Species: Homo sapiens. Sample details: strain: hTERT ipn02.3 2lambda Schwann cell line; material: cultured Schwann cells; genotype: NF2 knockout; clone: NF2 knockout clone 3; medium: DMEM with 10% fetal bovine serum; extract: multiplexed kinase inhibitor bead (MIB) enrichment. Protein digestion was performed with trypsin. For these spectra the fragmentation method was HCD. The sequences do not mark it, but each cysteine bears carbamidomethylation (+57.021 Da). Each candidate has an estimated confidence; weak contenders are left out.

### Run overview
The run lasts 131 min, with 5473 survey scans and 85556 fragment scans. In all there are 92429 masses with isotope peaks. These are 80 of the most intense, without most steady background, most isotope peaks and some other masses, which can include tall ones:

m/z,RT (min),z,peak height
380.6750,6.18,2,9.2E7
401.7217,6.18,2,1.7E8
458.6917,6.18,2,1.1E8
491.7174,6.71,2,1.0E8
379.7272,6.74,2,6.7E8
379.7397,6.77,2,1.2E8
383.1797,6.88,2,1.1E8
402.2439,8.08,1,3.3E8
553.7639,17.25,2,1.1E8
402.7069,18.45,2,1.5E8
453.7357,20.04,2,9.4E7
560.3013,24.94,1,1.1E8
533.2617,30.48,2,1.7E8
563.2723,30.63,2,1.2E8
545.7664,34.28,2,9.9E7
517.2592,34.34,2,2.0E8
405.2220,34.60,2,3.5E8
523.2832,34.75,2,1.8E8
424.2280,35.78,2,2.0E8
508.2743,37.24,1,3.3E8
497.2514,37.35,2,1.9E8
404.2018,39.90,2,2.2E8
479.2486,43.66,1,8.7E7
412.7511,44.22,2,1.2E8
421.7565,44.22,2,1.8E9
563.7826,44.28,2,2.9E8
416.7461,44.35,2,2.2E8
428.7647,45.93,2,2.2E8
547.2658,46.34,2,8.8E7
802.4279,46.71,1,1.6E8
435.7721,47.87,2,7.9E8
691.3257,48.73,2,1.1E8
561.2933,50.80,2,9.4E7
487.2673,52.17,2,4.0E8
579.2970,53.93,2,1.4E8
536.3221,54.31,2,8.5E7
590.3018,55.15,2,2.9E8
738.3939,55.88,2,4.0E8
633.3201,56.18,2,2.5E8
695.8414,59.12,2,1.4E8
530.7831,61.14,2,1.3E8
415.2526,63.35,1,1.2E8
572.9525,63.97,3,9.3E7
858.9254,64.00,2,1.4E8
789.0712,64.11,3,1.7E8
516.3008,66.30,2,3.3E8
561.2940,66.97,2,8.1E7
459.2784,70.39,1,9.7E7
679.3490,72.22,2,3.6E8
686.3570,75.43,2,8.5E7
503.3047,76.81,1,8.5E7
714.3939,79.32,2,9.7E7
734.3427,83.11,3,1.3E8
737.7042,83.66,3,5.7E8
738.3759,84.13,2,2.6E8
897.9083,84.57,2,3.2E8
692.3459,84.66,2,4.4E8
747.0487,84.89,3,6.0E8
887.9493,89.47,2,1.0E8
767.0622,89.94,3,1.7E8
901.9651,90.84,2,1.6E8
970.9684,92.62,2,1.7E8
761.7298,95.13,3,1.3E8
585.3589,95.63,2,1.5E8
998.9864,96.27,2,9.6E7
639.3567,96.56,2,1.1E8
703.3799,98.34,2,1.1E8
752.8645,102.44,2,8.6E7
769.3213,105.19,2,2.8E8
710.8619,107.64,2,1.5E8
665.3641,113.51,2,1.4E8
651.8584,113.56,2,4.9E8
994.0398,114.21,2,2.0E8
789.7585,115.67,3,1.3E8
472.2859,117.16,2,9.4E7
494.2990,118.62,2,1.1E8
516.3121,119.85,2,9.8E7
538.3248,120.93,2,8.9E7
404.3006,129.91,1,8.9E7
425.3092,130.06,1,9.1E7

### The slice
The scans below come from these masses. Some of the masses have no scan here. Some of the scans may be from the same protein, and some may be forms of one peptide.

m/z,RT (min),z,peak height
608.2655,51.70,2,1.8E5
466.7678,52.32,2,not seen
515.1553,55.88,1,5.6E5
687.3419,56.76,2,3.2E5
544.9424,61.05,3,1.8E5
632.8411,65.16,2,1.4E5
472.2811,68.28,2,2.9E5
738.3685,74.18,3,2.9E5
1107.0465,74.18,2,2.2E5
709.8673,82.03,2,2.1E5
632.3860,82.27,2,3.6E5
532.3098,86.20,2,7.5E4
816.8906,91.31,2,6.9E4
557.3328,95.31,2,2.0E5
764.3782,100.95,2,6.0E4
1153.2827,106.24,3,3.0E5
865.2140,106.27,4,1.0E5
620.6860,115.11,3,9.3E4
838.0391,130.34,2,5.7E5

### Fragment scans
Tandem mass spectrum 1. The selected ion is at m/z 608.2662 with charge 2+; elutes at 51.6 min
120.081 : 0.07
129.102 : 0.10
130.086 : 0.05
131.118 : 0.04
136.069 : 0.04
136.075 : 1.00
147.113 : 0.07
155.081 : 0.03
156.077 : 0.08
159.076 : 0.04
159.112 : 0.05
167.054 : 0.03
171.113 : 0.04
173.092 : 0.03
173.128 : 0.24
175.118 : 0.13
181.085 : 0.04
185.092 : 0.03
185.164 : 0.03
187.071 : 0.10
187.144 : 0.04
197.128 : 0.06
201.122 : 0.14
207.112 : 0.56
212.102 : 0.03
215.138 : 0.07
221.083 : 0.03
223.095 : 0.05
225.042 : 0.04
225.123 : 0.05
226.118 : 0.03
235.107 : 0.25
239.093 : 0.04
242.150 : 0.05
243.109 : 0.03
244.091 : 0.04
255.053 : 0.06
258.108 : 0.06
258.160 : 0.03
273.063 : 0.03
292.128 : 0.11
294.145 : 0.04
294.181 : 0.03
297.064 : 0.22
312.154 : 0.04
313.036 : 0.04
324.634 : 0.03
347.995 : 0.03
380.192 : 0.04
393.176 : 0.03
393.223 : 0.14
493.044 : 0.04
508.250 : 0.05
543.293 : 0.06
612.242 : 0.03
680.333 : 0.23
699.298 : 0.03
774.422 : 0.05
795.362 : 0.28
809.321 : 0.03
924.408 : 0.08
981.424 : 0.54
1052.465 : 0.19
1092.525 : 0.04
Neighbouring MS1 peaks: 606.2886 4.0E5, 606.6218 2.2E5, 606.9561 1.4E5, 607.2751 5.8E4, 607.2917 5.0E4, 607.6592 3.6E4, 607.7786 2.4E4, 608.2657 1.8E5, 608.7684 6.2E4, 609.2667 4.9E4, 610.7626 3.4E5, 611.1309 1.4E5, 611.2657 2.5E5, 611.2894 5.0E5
Proposed peptide: YAGEDATDAFR
Confidence: 99%
From: Acyl-CoA 6-desaturase (FADS2, O95864)
Assignments: 120.081 Imm-F; 136.075 Imm-Y; 155.081 internal-AT-H2O; 159.076 internal-GE-CO; 173.092 internal-AT; 175.118 y1; 187.071 internal-GE; 207.112 a2; 235.107 b2; 258.108 internal-AGE; 292.128 b3; 393.223 y3; 508.250 y4; 680.333 y6; 795.362 y7; 924.408 y8; 981.424 y9; 1052.465 y10

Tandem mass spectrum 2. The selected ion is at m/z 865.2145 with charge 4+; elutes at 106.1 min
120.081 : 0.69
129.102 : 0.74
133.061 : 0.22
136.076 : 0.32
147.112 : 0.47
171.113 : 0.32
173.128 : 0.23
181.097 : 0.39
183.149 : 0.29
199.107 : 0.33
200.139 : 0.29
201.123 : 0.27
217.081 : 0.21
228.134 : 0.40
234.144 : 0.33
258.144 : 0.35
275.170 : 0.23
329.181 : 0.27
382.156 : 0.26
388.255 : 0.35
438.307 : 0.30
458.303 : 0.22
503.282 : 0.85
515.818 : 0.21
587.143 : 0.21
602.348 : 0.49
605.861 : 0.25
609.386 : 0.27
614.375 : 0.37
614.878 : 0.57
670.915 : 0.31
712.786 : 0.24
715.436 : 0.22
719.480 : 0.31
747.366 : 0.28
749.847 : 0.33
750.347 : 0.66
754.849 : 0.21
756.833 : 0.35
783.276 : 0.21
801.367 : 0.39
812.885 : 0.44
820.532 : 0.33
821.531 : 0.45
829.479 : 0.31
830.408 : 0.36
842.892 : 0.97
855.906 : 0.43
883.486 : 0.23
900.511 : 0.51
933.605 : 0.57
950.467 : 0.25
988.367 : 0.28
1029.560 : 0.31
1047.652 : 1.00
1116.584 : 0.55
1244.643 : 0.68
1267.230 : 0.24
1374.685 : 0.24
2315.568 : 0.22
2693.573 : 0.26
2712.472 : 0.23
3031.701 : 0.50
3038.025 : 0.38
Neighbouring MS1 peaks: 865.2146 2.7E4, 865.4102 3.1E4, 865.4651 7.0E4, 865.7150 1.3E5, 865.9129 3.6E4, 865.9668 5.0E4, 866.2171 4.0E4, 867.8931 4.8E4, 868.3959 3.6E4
Proposed peptide: KPVLPALTINPTIAEGPSPTSEGASEANLVDLQK
Confidence: 99%
From: Dual specificity mitogen-activated protein kinase kinase 2 (MAP2K2, P36507)
Assignments: 129.102 y1-H2O; 147.112 y1; 171.113 internal-PT-CO; 181.097 internal-PT-H2O; 199.107 internal-PT; 200.139 internal-IN-CO; 217.081 internal-SE; 228.134 internal-IN; 258.144 y2-NH3; 275.170 y2; 329.181 internal-TIN; 388.255 y3; 438.307 b4; 458.303 b9-H2O^2; 503.282 y4; 515.818 b10-NH3^2; 602.348 y5; 614.375 b12-H2O^2; 614.878 b12-NH3^2; 670.915 b13-H2O^2; 715.436 y6; 719.480 b7; 820.532 b8; 829.479 y7; 883.486 y8-NH3; 900.511 y8; 933.605 b9; 950.467 y19^2; 1029.560 y9; 1047.652 b10; 1116.584 y10; 1244.643 y12

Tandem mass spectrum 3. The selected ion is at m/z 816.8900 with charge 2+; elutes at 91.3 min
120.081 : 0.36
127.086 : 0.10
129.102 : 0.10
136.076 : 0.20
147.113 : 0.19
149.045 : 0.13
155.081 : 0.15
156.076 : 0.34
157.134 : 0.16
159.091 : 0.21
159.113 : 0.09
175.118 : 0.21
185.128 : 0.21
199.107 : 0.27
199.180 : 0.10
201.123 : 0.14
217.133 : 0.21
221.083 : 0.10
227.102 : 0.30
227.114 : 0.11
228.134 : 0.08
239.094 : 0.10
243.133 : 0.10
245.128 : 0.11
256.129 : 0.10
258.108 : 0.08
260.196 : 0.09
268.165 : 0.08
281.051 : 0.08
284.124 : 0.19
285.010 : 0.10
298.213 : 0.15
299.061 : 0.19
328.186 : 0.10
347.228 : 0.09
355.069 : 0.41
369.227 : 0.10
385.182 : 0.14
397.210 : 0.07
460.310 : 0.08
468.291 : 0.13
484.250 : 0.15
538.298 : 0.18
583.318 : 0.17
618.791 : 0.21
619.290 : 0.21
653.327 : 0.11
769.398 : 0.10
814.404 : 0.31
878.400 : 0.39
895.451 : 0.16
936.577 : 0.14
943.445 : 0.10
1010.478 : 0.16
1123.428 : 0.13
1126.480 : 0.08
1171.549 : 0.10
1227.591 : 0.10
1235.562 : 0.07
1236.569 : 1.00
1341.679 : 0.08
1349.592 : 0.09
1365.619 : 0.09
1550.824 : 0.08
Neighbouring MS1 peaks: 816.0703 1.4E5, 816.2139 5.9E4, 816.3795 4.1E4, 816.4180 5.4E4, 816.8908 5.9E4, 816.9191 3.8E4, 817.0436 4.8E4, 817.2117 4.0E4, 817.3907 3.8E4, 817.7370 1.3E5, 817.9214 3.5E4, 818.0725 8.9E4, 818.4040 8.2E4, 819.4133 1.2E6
Proposed peptide: LGPEPEDLEDLYSR
Confidence: 99%
From: 26S proteasome regulatory subunit 6B (PSMC4, P43686)
Assignments: 136.076 Imm-Y; 175.118 y1; 245.128 y2-NH3; 268.165 b3; 284.124 internal-GPE; 397.210 b4; 538.298 y4; 618.791 y10^2; 619.290 y10^2 13C; 653.327 y5; 895.451 y7; 1010.478 y8; 1236.569 y10; 1365.619 y11

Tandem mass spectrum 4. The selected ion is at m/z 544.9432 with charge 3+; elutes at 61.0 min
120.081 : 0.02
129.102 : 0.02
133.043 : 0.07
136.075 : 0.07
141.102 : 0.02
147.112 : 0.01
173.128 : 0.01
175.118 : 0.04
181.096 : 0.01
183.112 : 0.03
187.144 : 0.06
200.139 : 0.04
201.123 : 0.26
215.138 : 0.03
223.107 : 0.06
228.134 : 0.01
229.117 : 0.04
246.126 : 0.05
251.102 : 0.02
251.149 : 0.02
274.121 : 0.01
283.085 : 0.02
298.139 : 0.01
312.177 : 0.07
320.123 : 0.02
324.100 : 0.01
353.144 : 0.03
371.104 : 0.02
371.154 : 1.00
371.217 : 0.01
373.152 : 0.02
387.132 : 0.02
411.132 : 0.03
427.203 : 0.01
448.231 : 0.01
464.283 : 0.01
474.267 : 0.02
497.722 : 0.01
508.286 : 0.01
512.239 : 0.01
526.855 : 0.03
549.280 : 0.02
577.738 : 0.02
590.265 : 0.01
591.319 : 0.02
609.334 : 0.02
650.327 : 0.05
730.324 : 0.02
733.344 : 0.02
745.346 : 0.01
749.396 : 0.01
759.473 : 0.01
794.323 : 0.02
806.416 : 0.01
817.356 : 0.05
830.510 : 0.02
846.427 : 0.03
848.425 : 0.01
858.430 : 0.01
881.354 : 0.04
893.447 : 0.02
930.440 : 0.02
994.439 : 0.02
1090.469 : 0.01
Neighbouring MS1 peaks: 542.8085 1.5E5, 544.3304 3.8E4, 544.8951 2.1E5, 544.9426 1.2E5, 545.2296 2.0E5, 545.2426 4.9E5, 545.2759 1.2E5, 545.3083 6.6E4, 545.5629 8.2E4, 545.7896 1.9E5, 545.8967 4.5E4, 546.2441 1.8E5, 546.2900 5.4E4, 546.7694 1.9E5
Proposed peptide: HLVSATMSGVTTCLR
Confidence: 90%
From: Tubulin beta chain (TUBB, P07437) (or a close relative)
Assignments: 133.043 Imm-C(cam); 175.118 y1; 251.149 b2; 448.231 y3; 508.286 b5; 549.280 y4; 591.319 b6-H2O; 609.334 b6; 650.327 y5; 749.396 y6; 806.416 y7; 893.447 y8

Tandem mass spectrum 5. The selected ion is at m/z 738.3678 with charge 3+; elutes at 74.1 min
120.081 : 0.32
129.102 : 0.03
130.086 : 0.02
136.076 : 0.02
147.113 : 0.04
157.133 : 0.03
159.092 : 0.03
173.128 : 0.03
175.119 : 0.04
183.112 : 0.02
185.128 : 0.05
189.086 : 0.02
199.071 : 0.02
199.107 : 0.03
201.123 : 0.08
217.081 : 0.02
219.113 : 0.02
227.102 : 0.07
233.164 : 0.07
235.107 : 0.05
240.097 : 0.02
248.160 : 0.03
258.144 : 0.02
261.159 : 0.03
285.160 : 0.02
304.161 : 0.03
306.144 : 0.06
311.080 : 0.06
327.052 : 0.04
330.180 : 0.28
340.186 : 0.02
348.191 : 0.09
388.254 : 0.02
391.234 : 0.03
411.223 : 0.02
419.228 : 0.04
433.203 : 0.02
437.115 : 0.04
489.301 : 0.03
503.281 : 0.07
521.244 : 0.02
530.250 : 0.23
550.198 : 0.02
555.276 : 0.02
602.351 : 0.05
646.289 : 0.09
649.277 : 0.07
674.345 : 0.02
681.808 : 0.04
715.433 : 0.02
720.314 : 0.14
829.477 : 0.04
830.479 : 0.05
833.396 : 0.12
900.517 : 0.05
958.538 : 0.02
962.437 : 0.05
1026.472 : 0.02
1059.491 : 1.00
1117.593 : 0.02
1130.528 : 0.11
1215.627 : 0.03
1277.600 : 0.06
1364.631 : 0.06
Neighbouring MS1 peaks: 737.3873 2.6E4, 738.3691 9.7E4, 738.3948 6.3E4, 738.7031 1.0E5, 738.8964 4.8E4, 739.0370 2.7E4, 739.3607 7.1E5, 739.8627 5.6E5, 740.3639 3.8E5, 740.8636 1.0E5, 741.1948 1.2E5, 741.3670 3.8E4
Relative to scan 2, this peptide measures about 1244.75 Da lighter. The peaks in common include scan 2's y1, y3, y4, y5, y6, y7 and y8.
Proposed peptide: IAEGPSPTSEGASEANLVDLQK
Confidence: 90%
From: Dual specificity mitogen-activated protein kinase kinase 2 (MAP2K2, P36507)
Assignments: 129.102 y1-H2O; 130.086 y1-NH3; 147.113 y1; 157.133 a2; 185.128 b2; 258.144 y2-NH3; 388.254 y3; 503.281 y4; 555.276 b6; 602.351 y5; 715.433 y6; 829.477 y7; 830.479 y7 13C; 900.517 y8; 1026.472 b11

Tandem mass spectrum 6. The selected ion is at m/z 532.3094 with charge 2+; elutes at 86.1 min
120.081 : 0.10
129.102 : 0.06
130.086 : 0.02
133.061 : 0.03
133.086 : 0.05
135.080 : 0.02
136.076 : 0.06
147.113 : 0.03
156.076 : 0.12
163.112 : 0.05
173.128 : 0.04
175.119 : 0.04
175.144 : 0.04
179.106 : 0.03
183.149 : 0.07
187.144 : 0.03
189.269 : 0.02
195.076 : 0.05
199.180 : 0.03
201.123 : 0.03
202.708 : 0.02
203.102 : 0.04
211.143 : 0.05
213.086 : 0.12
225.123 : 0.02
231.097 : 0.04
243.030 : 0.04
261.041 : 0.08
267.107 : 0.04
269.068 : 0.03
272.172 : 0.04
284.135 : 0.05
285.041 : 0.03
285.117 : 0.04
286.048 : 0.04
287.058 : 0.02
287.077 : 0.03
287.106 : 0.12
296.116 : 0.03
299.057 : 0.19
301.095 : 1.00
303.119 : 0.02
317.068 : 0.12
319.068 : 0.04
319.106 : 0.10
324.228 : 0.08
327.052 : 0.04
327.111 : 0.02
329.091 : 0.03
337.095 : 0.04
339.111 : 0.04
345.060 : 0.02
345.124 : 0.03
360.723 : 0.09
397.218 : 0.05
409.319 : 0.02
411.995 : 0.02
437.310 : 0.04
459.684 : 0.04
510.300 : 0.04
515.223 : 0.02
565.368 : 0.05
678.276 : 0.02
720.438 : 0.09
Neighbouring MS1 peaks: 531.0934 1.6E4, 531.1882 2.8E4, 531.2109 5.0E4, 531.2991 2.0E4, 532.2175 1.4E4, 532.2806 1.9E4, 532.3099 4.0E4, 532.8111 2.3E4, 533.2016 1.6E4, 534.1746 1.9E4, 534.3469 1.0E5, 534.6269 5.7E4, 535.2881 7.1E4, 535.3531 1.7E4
Proposed peptide: ETLPLLLQH
Confidence: 99%
From: MMS19 nucleotide excision repair protein homolog (MMS19, Q96T76)
Assignments: 156.076 y1; 203.102 a2; 213.086 b2-H2O; 231.097 b2; 267.107 y2-NH3; 284.135 y2; 360.723 y6^2; 397.218 y3; 510.300 y4; 720.438 y6

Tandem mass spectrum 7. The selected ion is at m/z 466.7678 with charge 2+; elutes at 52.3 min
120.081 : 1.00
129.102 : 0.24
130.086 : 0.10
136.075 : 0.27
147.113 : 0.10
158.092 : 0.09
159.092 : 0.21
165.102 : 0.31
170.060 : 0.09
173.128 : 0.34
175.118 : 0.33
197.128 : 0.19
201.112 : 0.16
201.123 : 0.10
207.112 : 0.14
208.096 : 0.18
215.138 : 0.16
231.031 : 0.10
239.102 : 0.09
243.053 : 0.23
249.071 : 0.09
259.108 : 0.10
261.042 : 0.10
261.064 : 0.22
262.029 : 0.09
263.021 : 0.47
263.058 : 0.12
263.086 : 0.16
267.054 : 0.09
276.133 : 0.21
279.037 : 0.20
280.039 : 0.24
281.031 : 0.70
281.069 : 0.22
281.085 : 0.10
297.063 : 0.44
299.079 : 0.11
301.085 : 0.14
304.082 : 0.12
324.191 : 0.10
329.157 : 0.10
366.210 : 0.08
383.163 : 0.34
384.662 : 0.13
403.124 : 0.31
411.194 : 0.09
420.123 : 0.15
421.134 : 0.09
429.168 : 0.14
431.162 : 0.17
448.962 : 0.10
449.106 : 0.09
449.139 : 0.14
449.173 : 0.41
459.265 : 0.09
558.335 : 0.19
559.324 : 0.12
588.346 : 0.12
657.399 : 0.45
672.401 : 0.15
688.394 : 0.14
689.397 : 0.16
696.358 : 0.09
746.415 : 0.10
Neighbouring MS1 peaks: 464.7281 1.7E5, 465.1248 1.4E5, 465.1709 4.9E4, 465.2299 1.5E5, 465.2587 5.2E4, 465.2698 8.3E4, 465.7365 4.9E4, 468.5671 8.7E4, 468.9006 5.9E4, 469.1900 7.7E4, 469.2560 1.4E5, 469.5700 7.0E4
Proposed peptide: FQVVINGR
Confidence: 75%
Alternative assignments: none of these, 25%
From: Double-stranded RNA-specific adenosine deaminase (ADAR, P55265), if the peptide is right
Assignments: 120.081 Imm-F; 158.092 y1-NH3; 175.118 y1; 259.108 b2-NH3; 276.133 b2; 329.157 y3-NH3; 459.265 y4; 558.335 y5; 657.399 y6

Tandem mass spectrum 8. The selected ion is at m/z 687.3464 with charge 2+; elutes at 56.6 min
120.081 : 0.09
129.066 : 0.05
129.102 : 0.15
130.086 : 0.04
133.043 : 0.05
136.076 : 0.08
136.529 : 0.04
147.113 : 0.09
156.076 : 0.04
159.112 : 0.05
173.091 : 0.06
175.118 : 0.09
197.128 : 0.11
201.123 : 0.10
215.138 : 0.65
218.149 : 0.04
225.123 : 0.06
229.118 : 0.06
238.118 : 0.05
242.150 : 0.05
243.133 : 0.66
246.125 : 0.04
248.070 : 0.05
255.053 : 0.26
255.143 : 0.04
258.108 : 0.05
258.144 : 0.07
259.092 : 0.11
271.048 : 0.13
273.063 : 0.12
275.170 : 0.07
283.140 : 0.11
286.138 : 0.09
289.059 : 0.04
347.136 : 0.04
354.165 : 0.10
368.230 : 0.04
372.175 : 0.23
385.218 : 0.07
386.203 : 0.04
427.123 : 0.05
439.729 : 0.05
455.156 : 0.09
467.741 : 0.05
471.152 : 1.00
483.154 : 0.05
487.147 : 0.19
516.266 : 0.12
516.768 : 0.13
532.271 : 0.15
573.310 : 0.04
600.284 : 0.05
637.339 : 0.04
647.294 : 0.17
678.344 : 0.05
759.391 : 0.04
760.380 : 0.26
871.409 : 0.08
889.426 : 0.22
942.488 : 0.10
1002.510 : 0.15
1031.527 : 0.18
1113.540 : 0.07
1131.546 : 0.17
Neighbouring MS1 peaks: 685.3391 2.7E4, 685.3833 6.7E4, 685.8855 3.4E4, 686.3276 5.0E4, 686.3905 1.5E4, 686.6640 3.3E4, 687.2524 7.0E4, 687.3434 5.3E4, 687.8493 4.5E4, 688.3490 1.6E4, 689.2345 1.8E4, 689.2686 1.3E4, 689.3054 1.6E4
Proposed peptide: LEELELDEQQK
Confidence: 90%
From: Dual specificity mitogen-activated protein kinase kinase 2 (MAP2K2, P36507)
Assignments: 129.102 y1-H2O; 130.086 y1-NH3; 147.113 y1; 201.123 internal-LD-CO; 215.138 a2; 225.123 b2-H2O; 229.118 internal-LD; 243.133 b2; 258.108 internal-EQ; 258.144 y2-NH3; 259.092 internal-EE; 275.170 y2; 354.165 b3-H2O; 372.175 b3; 385.218 y3-H2O; 386.203 y3-NH3; 532.271 y4; 647.294 y5; 678.344 p-H2O^2; 760.380 y6; 871.409 y7-H2O; 889.426 y7; 1002.510 y8; 1113.540 y9-H2O; 1131.546 y9

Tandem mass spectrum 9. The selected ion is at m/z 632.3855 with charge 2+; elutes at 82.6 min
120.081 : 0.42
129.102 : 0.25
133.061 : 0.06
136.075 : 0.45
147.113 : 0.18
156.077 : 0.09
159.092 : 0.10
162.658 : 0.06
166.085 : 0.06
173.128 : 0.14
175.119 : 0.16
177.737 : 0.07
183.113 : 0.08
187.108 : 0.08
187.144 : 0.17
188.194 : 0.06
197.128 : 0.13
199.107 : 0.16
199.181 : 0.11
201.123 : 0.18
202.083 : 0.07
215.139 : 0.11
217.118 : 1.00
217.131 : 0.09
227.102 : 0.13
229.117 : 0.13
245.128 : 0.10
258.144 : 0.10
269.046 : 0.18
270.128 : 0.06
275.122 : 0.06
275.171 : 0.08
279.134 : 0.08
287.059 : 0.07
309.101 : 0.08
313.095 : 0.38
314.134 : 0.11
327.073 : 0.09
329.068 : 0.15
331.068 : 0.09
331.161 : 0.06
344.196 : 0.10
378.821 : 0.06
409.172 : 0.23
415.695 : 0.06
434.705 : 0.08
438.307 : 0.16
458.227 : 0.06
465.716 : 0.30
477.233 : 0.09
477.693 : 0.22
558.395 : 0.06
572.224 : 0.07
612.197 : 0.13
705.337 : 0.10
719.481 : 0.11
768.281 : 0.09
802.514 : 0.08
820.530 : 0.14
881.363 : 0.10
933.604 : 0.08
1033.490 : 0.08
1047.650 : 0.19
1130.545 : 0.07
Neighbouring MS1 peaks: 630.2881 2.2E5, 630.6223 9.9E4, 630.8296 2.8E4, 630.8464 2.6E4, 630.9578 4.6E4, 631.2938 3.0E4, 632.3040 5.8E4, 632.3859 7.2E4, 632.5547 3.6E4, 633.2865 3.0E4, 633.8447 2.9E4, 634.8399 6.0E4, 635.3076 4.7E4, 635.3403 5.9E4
Relative to scan 2, this peptide measures about 2194.07 Da lighter. Recurring here: that scan's b4, b7, b8, b9 and b10.
Proposed peptide: KPVLPALTINPT
Confidence: 90%
From: Dual specificity mitogen-activated protein kinase kinase 2 (MAP2K2, P36507)
Assignments: 199.107 y2-H2O; 217.118 y2; 314.134 y3-NH3; 331.161 y3; 438.307 b4; 719.481 b7; 802.514 b8-H2O; 820.530 b8; 933.604 b9; 1047.650 b10

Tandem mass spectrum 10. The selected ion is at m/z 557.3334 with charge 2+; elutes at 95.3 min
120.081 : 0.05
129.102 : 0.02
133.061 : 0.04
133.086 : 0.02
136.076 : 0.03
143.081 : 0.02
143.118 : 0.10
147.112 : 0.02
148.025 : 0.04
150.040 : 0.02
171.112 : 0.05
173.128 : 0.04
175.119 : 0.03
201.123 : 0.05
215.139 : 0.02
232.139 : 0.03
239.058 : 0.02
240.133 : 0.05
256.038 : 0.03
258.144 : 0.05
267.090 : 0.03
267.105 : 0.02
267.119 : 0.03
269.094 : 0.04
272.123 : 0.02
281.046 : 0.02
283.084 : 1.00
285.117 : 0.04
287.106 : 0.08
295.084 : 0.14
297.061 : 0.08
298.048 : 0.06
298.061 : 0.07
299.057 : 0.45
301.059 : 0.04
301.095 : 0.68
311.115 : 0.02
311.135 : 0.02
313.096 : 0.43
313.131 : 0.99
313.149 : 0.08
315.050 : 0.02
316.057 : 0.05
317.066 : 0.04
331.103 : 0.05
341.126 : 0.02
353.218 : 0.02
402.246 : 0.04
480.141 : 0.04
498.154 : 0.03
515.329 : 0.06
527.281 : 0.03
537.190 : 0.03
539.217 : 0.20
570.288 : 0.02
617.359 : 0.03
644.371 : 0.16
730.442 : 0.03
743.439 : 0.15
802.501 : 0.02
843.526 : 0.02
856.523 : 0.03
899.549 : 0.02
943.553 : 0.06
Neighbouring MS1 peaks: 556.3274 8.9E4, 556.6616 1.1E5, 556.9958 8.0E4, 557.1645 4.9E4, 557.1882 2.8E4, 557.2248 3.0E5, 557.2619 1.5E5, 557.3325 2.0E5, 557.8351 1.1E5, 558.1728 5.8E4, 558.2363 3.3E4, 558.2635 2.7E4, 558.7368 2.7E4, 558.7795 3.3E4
Proposed peptide: GLSLVELAVGR
Confidence: 90%
From: Dual specificity mitogen-activated protein kinase kinase 2 (MAP2K2, P36507)
Assignments: 143.118 a2; 171.112 b2; 175.119 y1; 232.139 y2; 240.133 b3-H2O; 258.144 b3; 353.218 b4-H2O; 402.246 y4; 515.329 y5; 644.371 y6; 743.439 y7; 856.523 y8; 943.553 y9

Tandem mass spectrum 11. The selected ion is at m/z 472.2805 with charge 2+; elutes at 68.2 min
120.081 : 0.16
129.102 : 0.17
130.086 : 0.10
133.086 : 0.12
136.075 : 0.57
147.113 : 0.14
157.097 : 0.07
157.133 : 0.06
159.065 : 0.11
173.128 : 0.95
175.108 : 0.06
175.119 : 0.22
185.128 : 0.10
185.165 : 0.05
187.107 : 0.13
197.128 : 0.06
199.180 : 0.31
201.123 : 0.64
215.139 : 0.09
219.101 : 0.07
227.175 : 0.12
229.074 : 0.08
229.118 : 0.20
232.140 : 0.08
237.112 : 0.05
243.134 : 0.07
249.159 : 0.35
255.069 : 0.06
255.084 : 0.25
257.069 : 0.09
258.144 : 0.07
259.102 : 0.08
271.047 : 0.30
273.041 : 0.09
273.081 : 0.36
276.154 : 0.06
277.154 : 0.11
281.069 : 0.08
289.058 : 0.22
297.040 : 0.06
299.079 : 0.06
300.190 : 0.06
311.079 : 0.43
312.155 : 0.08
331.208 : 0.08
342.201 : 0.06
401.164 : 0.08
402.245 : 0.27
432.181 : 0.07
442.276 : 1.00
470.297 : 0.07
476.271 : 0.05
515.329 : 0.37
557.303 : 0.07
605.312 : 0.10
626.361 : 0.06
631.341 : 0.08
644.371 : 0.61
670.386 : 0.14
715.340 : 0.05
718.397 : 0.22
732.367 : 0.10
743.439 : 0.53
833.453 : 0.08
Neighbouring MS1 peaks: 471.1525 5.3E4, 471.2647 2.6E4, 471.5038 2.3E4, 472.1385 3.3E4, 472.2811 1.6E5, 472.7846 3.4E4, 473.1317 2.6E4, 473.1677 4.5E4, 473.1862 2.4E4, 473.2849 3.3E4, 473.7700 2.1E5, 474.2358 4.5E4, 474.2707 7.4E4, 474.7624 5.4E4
Relative to scan 10, the neutral mass is about 170.11 Da lighter. The peaks in common include that scan's y1, y2, y4, y5, y6 and y7.
Proposed peptide: SLVELAVGR
Confidence: 99%
From: Dual specificity mitogen-activated protein kinase kinase 2 (MAP2K2, P36507)
Assignments: 173.128 a2; 175.119 y1; 201.123 b2; 232.140 y2; 300.190 b3; 331.208 y3; 342.201 internal-LVE; 402.245 y4; 515.329 y5; 626.361 y6-H2O; 644.371 y6; 743.439 y7

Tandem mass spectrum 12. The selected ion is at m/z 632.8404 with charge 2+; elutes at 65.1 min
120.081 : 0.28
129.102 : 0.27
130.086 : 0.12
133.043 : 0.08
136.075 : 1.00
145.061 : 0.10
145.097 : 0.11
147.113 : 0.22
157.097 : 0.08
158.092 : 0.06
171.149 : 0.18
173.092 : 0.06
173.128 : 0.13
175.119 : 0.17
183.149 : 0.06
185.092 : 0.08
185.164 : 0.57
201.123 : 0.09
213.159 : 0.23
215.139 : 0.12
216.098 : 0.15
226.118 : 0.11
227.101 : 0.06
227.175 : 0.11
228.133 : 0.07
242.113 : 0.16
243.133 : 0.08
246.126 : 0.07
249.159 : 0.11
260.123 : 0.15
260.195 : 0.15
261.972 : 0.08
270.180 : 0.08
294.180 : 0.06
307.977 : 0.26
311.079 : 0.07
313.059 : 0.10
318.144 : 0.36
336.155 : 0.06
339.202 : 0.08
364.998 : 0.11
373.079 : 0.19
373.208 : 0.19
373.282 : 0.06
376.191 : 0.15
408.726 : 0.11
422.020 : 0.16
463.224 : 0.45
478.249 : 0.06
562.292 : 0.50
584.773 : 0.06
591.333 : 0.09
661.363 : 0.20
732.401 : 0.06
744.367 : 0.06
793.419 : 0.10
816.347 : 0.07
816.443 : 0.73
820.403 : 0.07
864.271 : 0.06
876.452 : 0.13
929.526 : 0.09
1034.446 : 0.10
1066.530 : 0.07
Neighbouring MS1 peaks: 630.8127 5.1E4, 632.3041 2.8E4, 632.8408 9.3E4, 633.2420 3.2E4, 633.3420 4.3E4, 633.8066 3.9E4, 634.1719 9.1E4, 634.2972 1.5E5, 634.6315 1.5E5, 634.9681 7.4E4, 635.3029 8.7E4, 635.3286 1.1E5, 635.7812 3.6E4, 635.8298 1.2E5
Proposed peptide: ATYLPQLTTEK
Confidence: 99%
From: Short/branched chain specific acyl-CoA dehydrogenase, mitochondrial (ACADSB, P45954)
Assignments: 129.102 y1-H2O; 130.086 y1-NH3; 136.075 Imm-Y; 145.097 a2; 147.113 y1; 173.092 b2; 318.144 b3-H2O; 336.155 b3; 339.202 internal-LPQ; 408.726 y7^2; 478.249 y4; 591.333 y5; 816.443 y7; 929.526 y8

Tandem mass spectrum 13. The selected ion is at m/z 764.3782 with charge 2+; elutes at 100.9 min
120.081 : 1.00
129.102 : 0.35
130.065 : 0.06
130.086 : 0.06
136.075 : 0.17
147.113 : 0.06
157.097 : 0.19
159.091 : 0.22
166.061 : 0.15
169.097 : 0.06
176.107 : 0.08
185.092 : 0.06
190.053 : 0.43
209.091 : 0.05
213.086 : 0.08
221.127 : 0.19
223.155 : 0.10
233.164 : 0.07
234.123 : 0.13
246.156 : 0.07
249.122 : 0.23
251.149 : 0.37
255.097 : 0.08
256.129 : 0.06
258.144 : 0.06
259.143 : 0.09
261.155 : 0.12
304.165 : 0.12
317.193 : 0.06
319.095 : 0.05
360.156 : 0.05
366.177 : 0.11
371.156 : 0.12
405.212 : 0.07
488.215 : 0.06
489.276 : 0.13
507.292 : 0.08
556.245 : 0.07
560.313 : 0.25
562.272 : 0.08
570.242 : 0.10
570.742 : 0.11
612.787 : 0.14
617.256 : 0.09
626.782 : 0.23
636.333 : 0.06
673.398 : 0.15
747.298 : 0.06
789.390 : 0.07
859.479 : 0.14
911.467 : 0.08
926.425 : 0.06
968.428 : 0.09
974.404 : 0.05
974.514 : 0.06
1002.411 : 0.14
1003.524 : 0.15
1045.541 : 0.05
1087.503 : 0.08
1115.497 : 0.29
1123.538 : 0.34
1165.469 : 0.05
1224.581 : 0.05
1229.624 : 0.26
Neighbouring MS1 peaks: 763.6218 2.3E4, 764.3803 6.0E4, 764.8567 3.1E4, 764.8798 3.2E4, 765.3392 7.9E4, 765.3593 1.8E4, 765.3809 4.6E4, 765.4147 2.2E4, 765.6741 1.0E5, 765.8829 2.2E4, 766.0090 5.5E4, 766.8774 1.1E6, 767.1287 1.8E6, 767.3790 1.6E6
Proposed peptide: GVFTPDFQEFVNK
Confidence: 99%
From: Dual specificity mitogen-activated protein kinase kinase 2 (MAP2K2, P36507)
Assignments: 120.081 Imm-F; 129.102 a2; 130.086 y1-NH3; 147.113 y1; 157.097 b2; 261.155 y2; 304.165 b3; 360.156 internal-PDF; 405.212 b4; 488.215 internal-PDFQ; 507.292 y4; 562.272 y9^2; 617.256 internal-PDFQE; 636.333 y5; 911.467 y7; 1123.538 y9; 1224.581 y10

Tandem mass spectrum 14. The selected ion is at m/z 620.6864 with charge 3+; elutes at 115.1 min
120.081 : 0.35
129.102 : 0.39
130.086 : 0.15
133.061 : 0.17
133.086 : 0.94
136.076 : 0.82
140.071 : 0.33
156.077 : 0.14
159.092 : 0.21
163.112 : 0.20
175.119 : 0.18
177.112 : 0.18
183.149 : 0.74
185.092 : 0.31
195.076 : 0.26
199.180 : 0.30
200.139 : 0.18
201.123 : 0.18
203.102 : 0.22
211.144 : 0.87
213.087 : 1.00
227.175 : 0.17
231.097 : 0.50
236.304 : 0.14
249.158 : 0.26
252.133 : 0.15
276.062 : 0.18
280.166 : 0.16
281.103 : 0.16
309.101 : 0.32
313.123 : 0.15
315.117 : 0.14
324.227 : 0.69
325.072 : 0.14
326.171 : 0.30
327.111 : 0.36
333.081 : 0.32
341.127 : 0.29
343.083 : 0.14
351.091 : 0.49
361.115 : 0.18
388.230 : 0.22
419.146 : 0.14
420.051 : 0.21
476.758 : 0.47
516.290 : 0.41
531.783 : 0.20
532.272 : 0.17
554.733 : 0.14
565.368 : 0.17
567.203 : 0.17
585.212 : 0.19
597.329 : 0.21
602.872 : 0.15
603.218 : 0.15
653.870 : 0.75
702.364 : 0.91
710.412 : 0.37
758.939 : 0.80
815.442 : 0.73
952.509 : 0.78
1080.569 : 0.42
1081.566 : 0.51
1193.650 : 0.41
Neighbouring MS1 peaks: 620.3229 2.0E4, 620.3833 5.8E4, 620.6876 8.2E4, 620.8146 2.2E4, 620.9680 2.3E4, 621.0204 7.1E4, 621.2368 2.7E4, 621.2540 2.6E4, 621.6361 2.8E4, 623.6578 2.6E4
Compared with scan 6, the neutral mass is about 796.43 Da heavier. Shared peaks include that scan's b2. Moved by the same mass, divided by the ion's charge: scan 6's y1 to 952.509 (y7 here), y2 to 1080.569 (y8 here), y3 to 1193.650 (y9 here), y6^2 to 758.939 (y12^2 here).
Proposed peptide: ETLPLLLQHLWQVNR
Confidence: 99%
From: MMS19 nucleotide excision repair protein homolog (MMS19, Q96T76)
Assignments: 159.092 Imm-W; 175.119 y1; 183.149 internal-LP-CO; 199.180 internal-LL-CO; 203.102 a2; 211.144 internal-LP; 213.087 b2-H2O; 227.175 internal-LL; 231.097 b2; 324.227 internal-LPL; 326.171 b3-H2O; 388.230 y3; 476.758 y7^2; 516.290 y4; 532.272 y8-NH3^2; 565.368 internal-PLLLQ; 597.329 y9^2; 653.870 y10^2; 702.364 y5; 710.412 y11^2; 758.939 y12^2; 815.442 y6; 952.509 y7; 1080.569 y8; 1081.566 y8 13C; 1193.650 y9

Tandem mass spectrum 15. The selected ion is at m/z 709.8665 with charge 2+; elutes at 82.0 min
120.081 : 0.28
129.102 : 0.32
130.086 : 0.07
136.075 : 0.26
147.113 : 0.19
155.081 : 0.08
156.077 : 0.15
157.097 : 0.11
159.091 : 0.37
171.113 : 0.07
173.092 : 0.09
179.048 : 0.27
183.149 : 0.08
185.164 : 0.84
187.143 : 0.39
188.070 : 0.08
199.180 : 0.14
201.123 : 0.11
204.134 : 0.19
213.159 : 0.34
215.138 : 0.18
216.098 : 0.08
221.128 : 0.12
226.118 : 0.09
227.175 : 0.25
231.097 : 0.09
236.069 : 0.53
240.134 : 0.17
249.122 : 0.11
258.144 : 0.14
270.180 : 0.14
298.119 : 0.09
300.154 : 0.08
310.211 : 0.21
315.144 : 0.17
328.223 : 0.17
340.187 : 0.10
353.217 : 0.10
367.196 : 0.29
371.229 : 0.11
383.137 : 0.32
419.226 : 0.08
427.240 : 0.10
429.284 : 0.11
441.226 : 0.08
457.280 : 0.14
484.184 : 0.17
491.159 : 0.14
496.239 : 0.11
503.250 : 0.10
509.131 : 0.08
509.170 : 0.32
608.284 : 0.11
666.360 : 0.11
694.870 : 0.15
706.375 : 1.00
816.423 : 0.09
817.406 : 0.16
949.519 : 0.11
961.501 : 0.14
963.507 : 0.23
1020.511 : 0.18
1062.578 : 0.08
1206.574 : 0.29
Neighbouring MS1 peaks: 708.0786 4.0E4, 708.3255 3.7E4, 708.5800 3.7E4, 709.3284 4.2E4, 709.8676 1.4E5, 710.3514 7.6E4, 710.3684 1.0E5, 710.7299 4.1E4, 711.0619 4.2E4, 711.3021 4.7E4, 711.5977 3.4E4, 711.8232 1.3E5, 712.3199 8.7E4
Proposed peptide: VLGEWQPIEYGK
Confidence: 99%
From: Acyl-CoA 6-desaturase (FADS2, O95864)
Assignments: 129.102 y1-H2O; 130.086 y1-NH3; 136.075 Imm-Y; 147.113 y1; 159.091 Imm-W; 185.164 a2; 204.134 y2; 213.159 b2; 270.180 b3; 300.154 internal-LGE; 340.187 internal-PIE; 367.196 y3; 496.239 y4; 503.250 internal-PIEY; 706.375 y6; 816.423 y7-H2O; 817.406 y7-NH3; 1020.511 y8; 1206.574 y10

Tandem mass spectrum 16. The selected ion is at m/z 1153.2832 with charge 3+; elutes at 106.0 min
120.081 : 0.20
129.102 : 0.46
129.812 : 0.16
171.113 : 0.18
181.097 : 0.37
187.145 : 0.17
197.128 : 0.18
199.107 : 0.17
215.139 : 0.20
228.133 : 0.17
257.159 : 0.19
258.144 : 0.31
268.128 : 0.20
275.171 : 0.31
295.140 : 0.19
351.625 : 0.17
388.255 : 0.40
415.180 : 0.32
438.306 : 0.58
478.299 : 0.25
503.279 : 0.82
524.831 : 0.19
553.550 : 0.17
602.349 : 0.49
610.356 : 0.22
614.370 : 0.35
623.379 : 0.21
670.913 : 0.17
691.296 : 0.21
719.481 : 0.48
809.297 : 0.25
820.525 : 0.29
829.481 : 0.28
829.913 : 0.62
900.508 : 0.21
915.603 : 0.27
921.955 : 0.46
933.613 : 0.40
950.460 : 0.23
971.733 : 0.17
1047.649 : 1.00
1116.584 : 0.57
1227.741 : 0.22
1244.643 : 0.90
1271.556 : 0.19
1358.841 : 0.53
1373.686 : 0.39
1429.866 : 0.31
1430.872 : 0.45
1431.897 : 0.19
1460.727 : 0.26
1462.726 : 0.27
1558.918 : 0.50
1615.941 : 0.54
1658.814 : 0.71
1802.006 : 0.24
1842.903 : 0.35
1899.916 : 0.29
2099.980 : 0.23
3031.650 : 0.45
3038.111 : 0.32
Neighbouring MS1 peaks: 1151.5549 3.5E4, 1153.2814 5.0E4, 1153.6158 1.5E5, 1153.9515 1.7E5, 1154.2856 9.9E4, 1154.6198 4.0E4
Same neutral mass as scan 2, in a different charge state and at about the same time. Recurring here: scan 2's y3, y4, y5, y7, y8, y10, y12 and y19^2.
Proposed peptide: KPVLPALTINPTIAEGPSPTSEGASEANLVDLQK
Confidence: 99%
From: Dual specificity mitogen-activated protein kinase kinase 2 (MAP2K2, P36507)
Assignments: 129.102 y1-H2O; 171.113 internal-PT-CO; 181.097 internal-PT-H2O; 187.145 internal-LT-CO; 197.128 internal-PV; 199.107 internal-PT; 215.139 internal-LT; 228.133 internal-IN; 257.159 y2-H2O; 258.144 y2-NH3; 275.171 y2; 388.255 y3; 415.180 internal-PTSE; 438.306 b4; 478.299 internal-PVLPA; 503.279 y4; 602.349 y5; 610.356 internal-PALTIN; 614.370 b12-H2O^2; 623.379 b12^2; 670.913 b13-H2O^2; 719.481 b7; 820.525 b8; 829.481 y7; 829.913 y16^2; 900.508 y8; 915.603 b9-H2O; 921.955 y18^2; 933.613 b9; 950.460 y19^2; 1047.649 b10; 1116.584 y10; 1227.741 b12-H2O; 1244.643 y12; 1358.841 b13; 1373.686 y13; 1429.866 b14; 1430.872 b14 13C; 1460.727 y14; 1558.918 b15; 1615.941 b16; 1658.814 y16; 1842.903 y18; 1899.916 y19; 2099.980 y21

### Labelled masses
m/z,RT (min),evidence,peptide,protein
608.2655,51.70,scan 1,YAGEDATDAFR,FADS2
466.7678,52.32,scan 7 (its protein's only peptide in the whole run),FQVVINGR (uncertain),"ADAR, if the peptide is right (rests on one peptide)"
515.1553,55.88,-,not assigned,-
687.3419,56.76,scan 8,LEELELDEQQK,MAP2K2
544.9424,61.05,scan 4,HLVSATMSGVTTCLR,TUBB (or a close relative)
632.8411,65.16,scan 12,ATYLPQLTTEK,ACADSB
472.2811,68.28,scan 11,SLVELAVGR,MAP2K2
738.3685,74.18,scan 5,IAEGPSPTSEGASEANLVDLQK,MAP2K2
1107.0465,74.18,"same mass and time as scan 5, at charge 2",IAEGPSPTSEGASEANLVDLQK,MAP2K2
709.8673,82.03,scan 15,VLGEWQPIEYGK,FADS2
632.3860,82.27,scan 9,KPVLPALTINPT,MAP2K2
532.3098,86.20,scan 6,ETLPLLLQH,MMS19
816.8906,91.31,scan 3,LGPEPEDLEDLYSR,PSMC4
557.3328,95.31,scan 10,GLSLVELAVGR,MAP2K2
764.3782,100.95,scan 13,GVFTPDFQEFVNK,MAP2K2
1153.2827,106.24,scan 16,KPVLPALTINPTIAEGPSPTSEGASEANLVDLQK,MAP2K2
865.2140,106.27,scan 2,KPVLPALTINPTIAEGPSPTSEGASEANLVDLQK,MAP2K2
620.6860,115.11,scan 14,ETLPLLLQHLWQVNR,MMS19
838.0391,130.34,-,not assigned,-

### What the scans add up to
- Scans 1 and 15: 2 peptides of Acyl-CoA 6-desaturase (FADS2, O95864). These scans cover residues 63-73 and 240-251 of its 444 residues.
- Scans 2, 5, 8, 9, 10, 11, 13 and 16: 7 peptides of Dual specificity mitogen-activated protein kinase kinase 2 (MAP2K2, P36507). These scans cover residues 6-39, 41-51, 254-264 and 336-348 of its 400 residues.
- Scans 6 and 14: 2 peptides of MMS19 nucleotide excision repair protein homolog (MMS19, Q96T76). These scans cover residues 571-585 of its 1030 residues.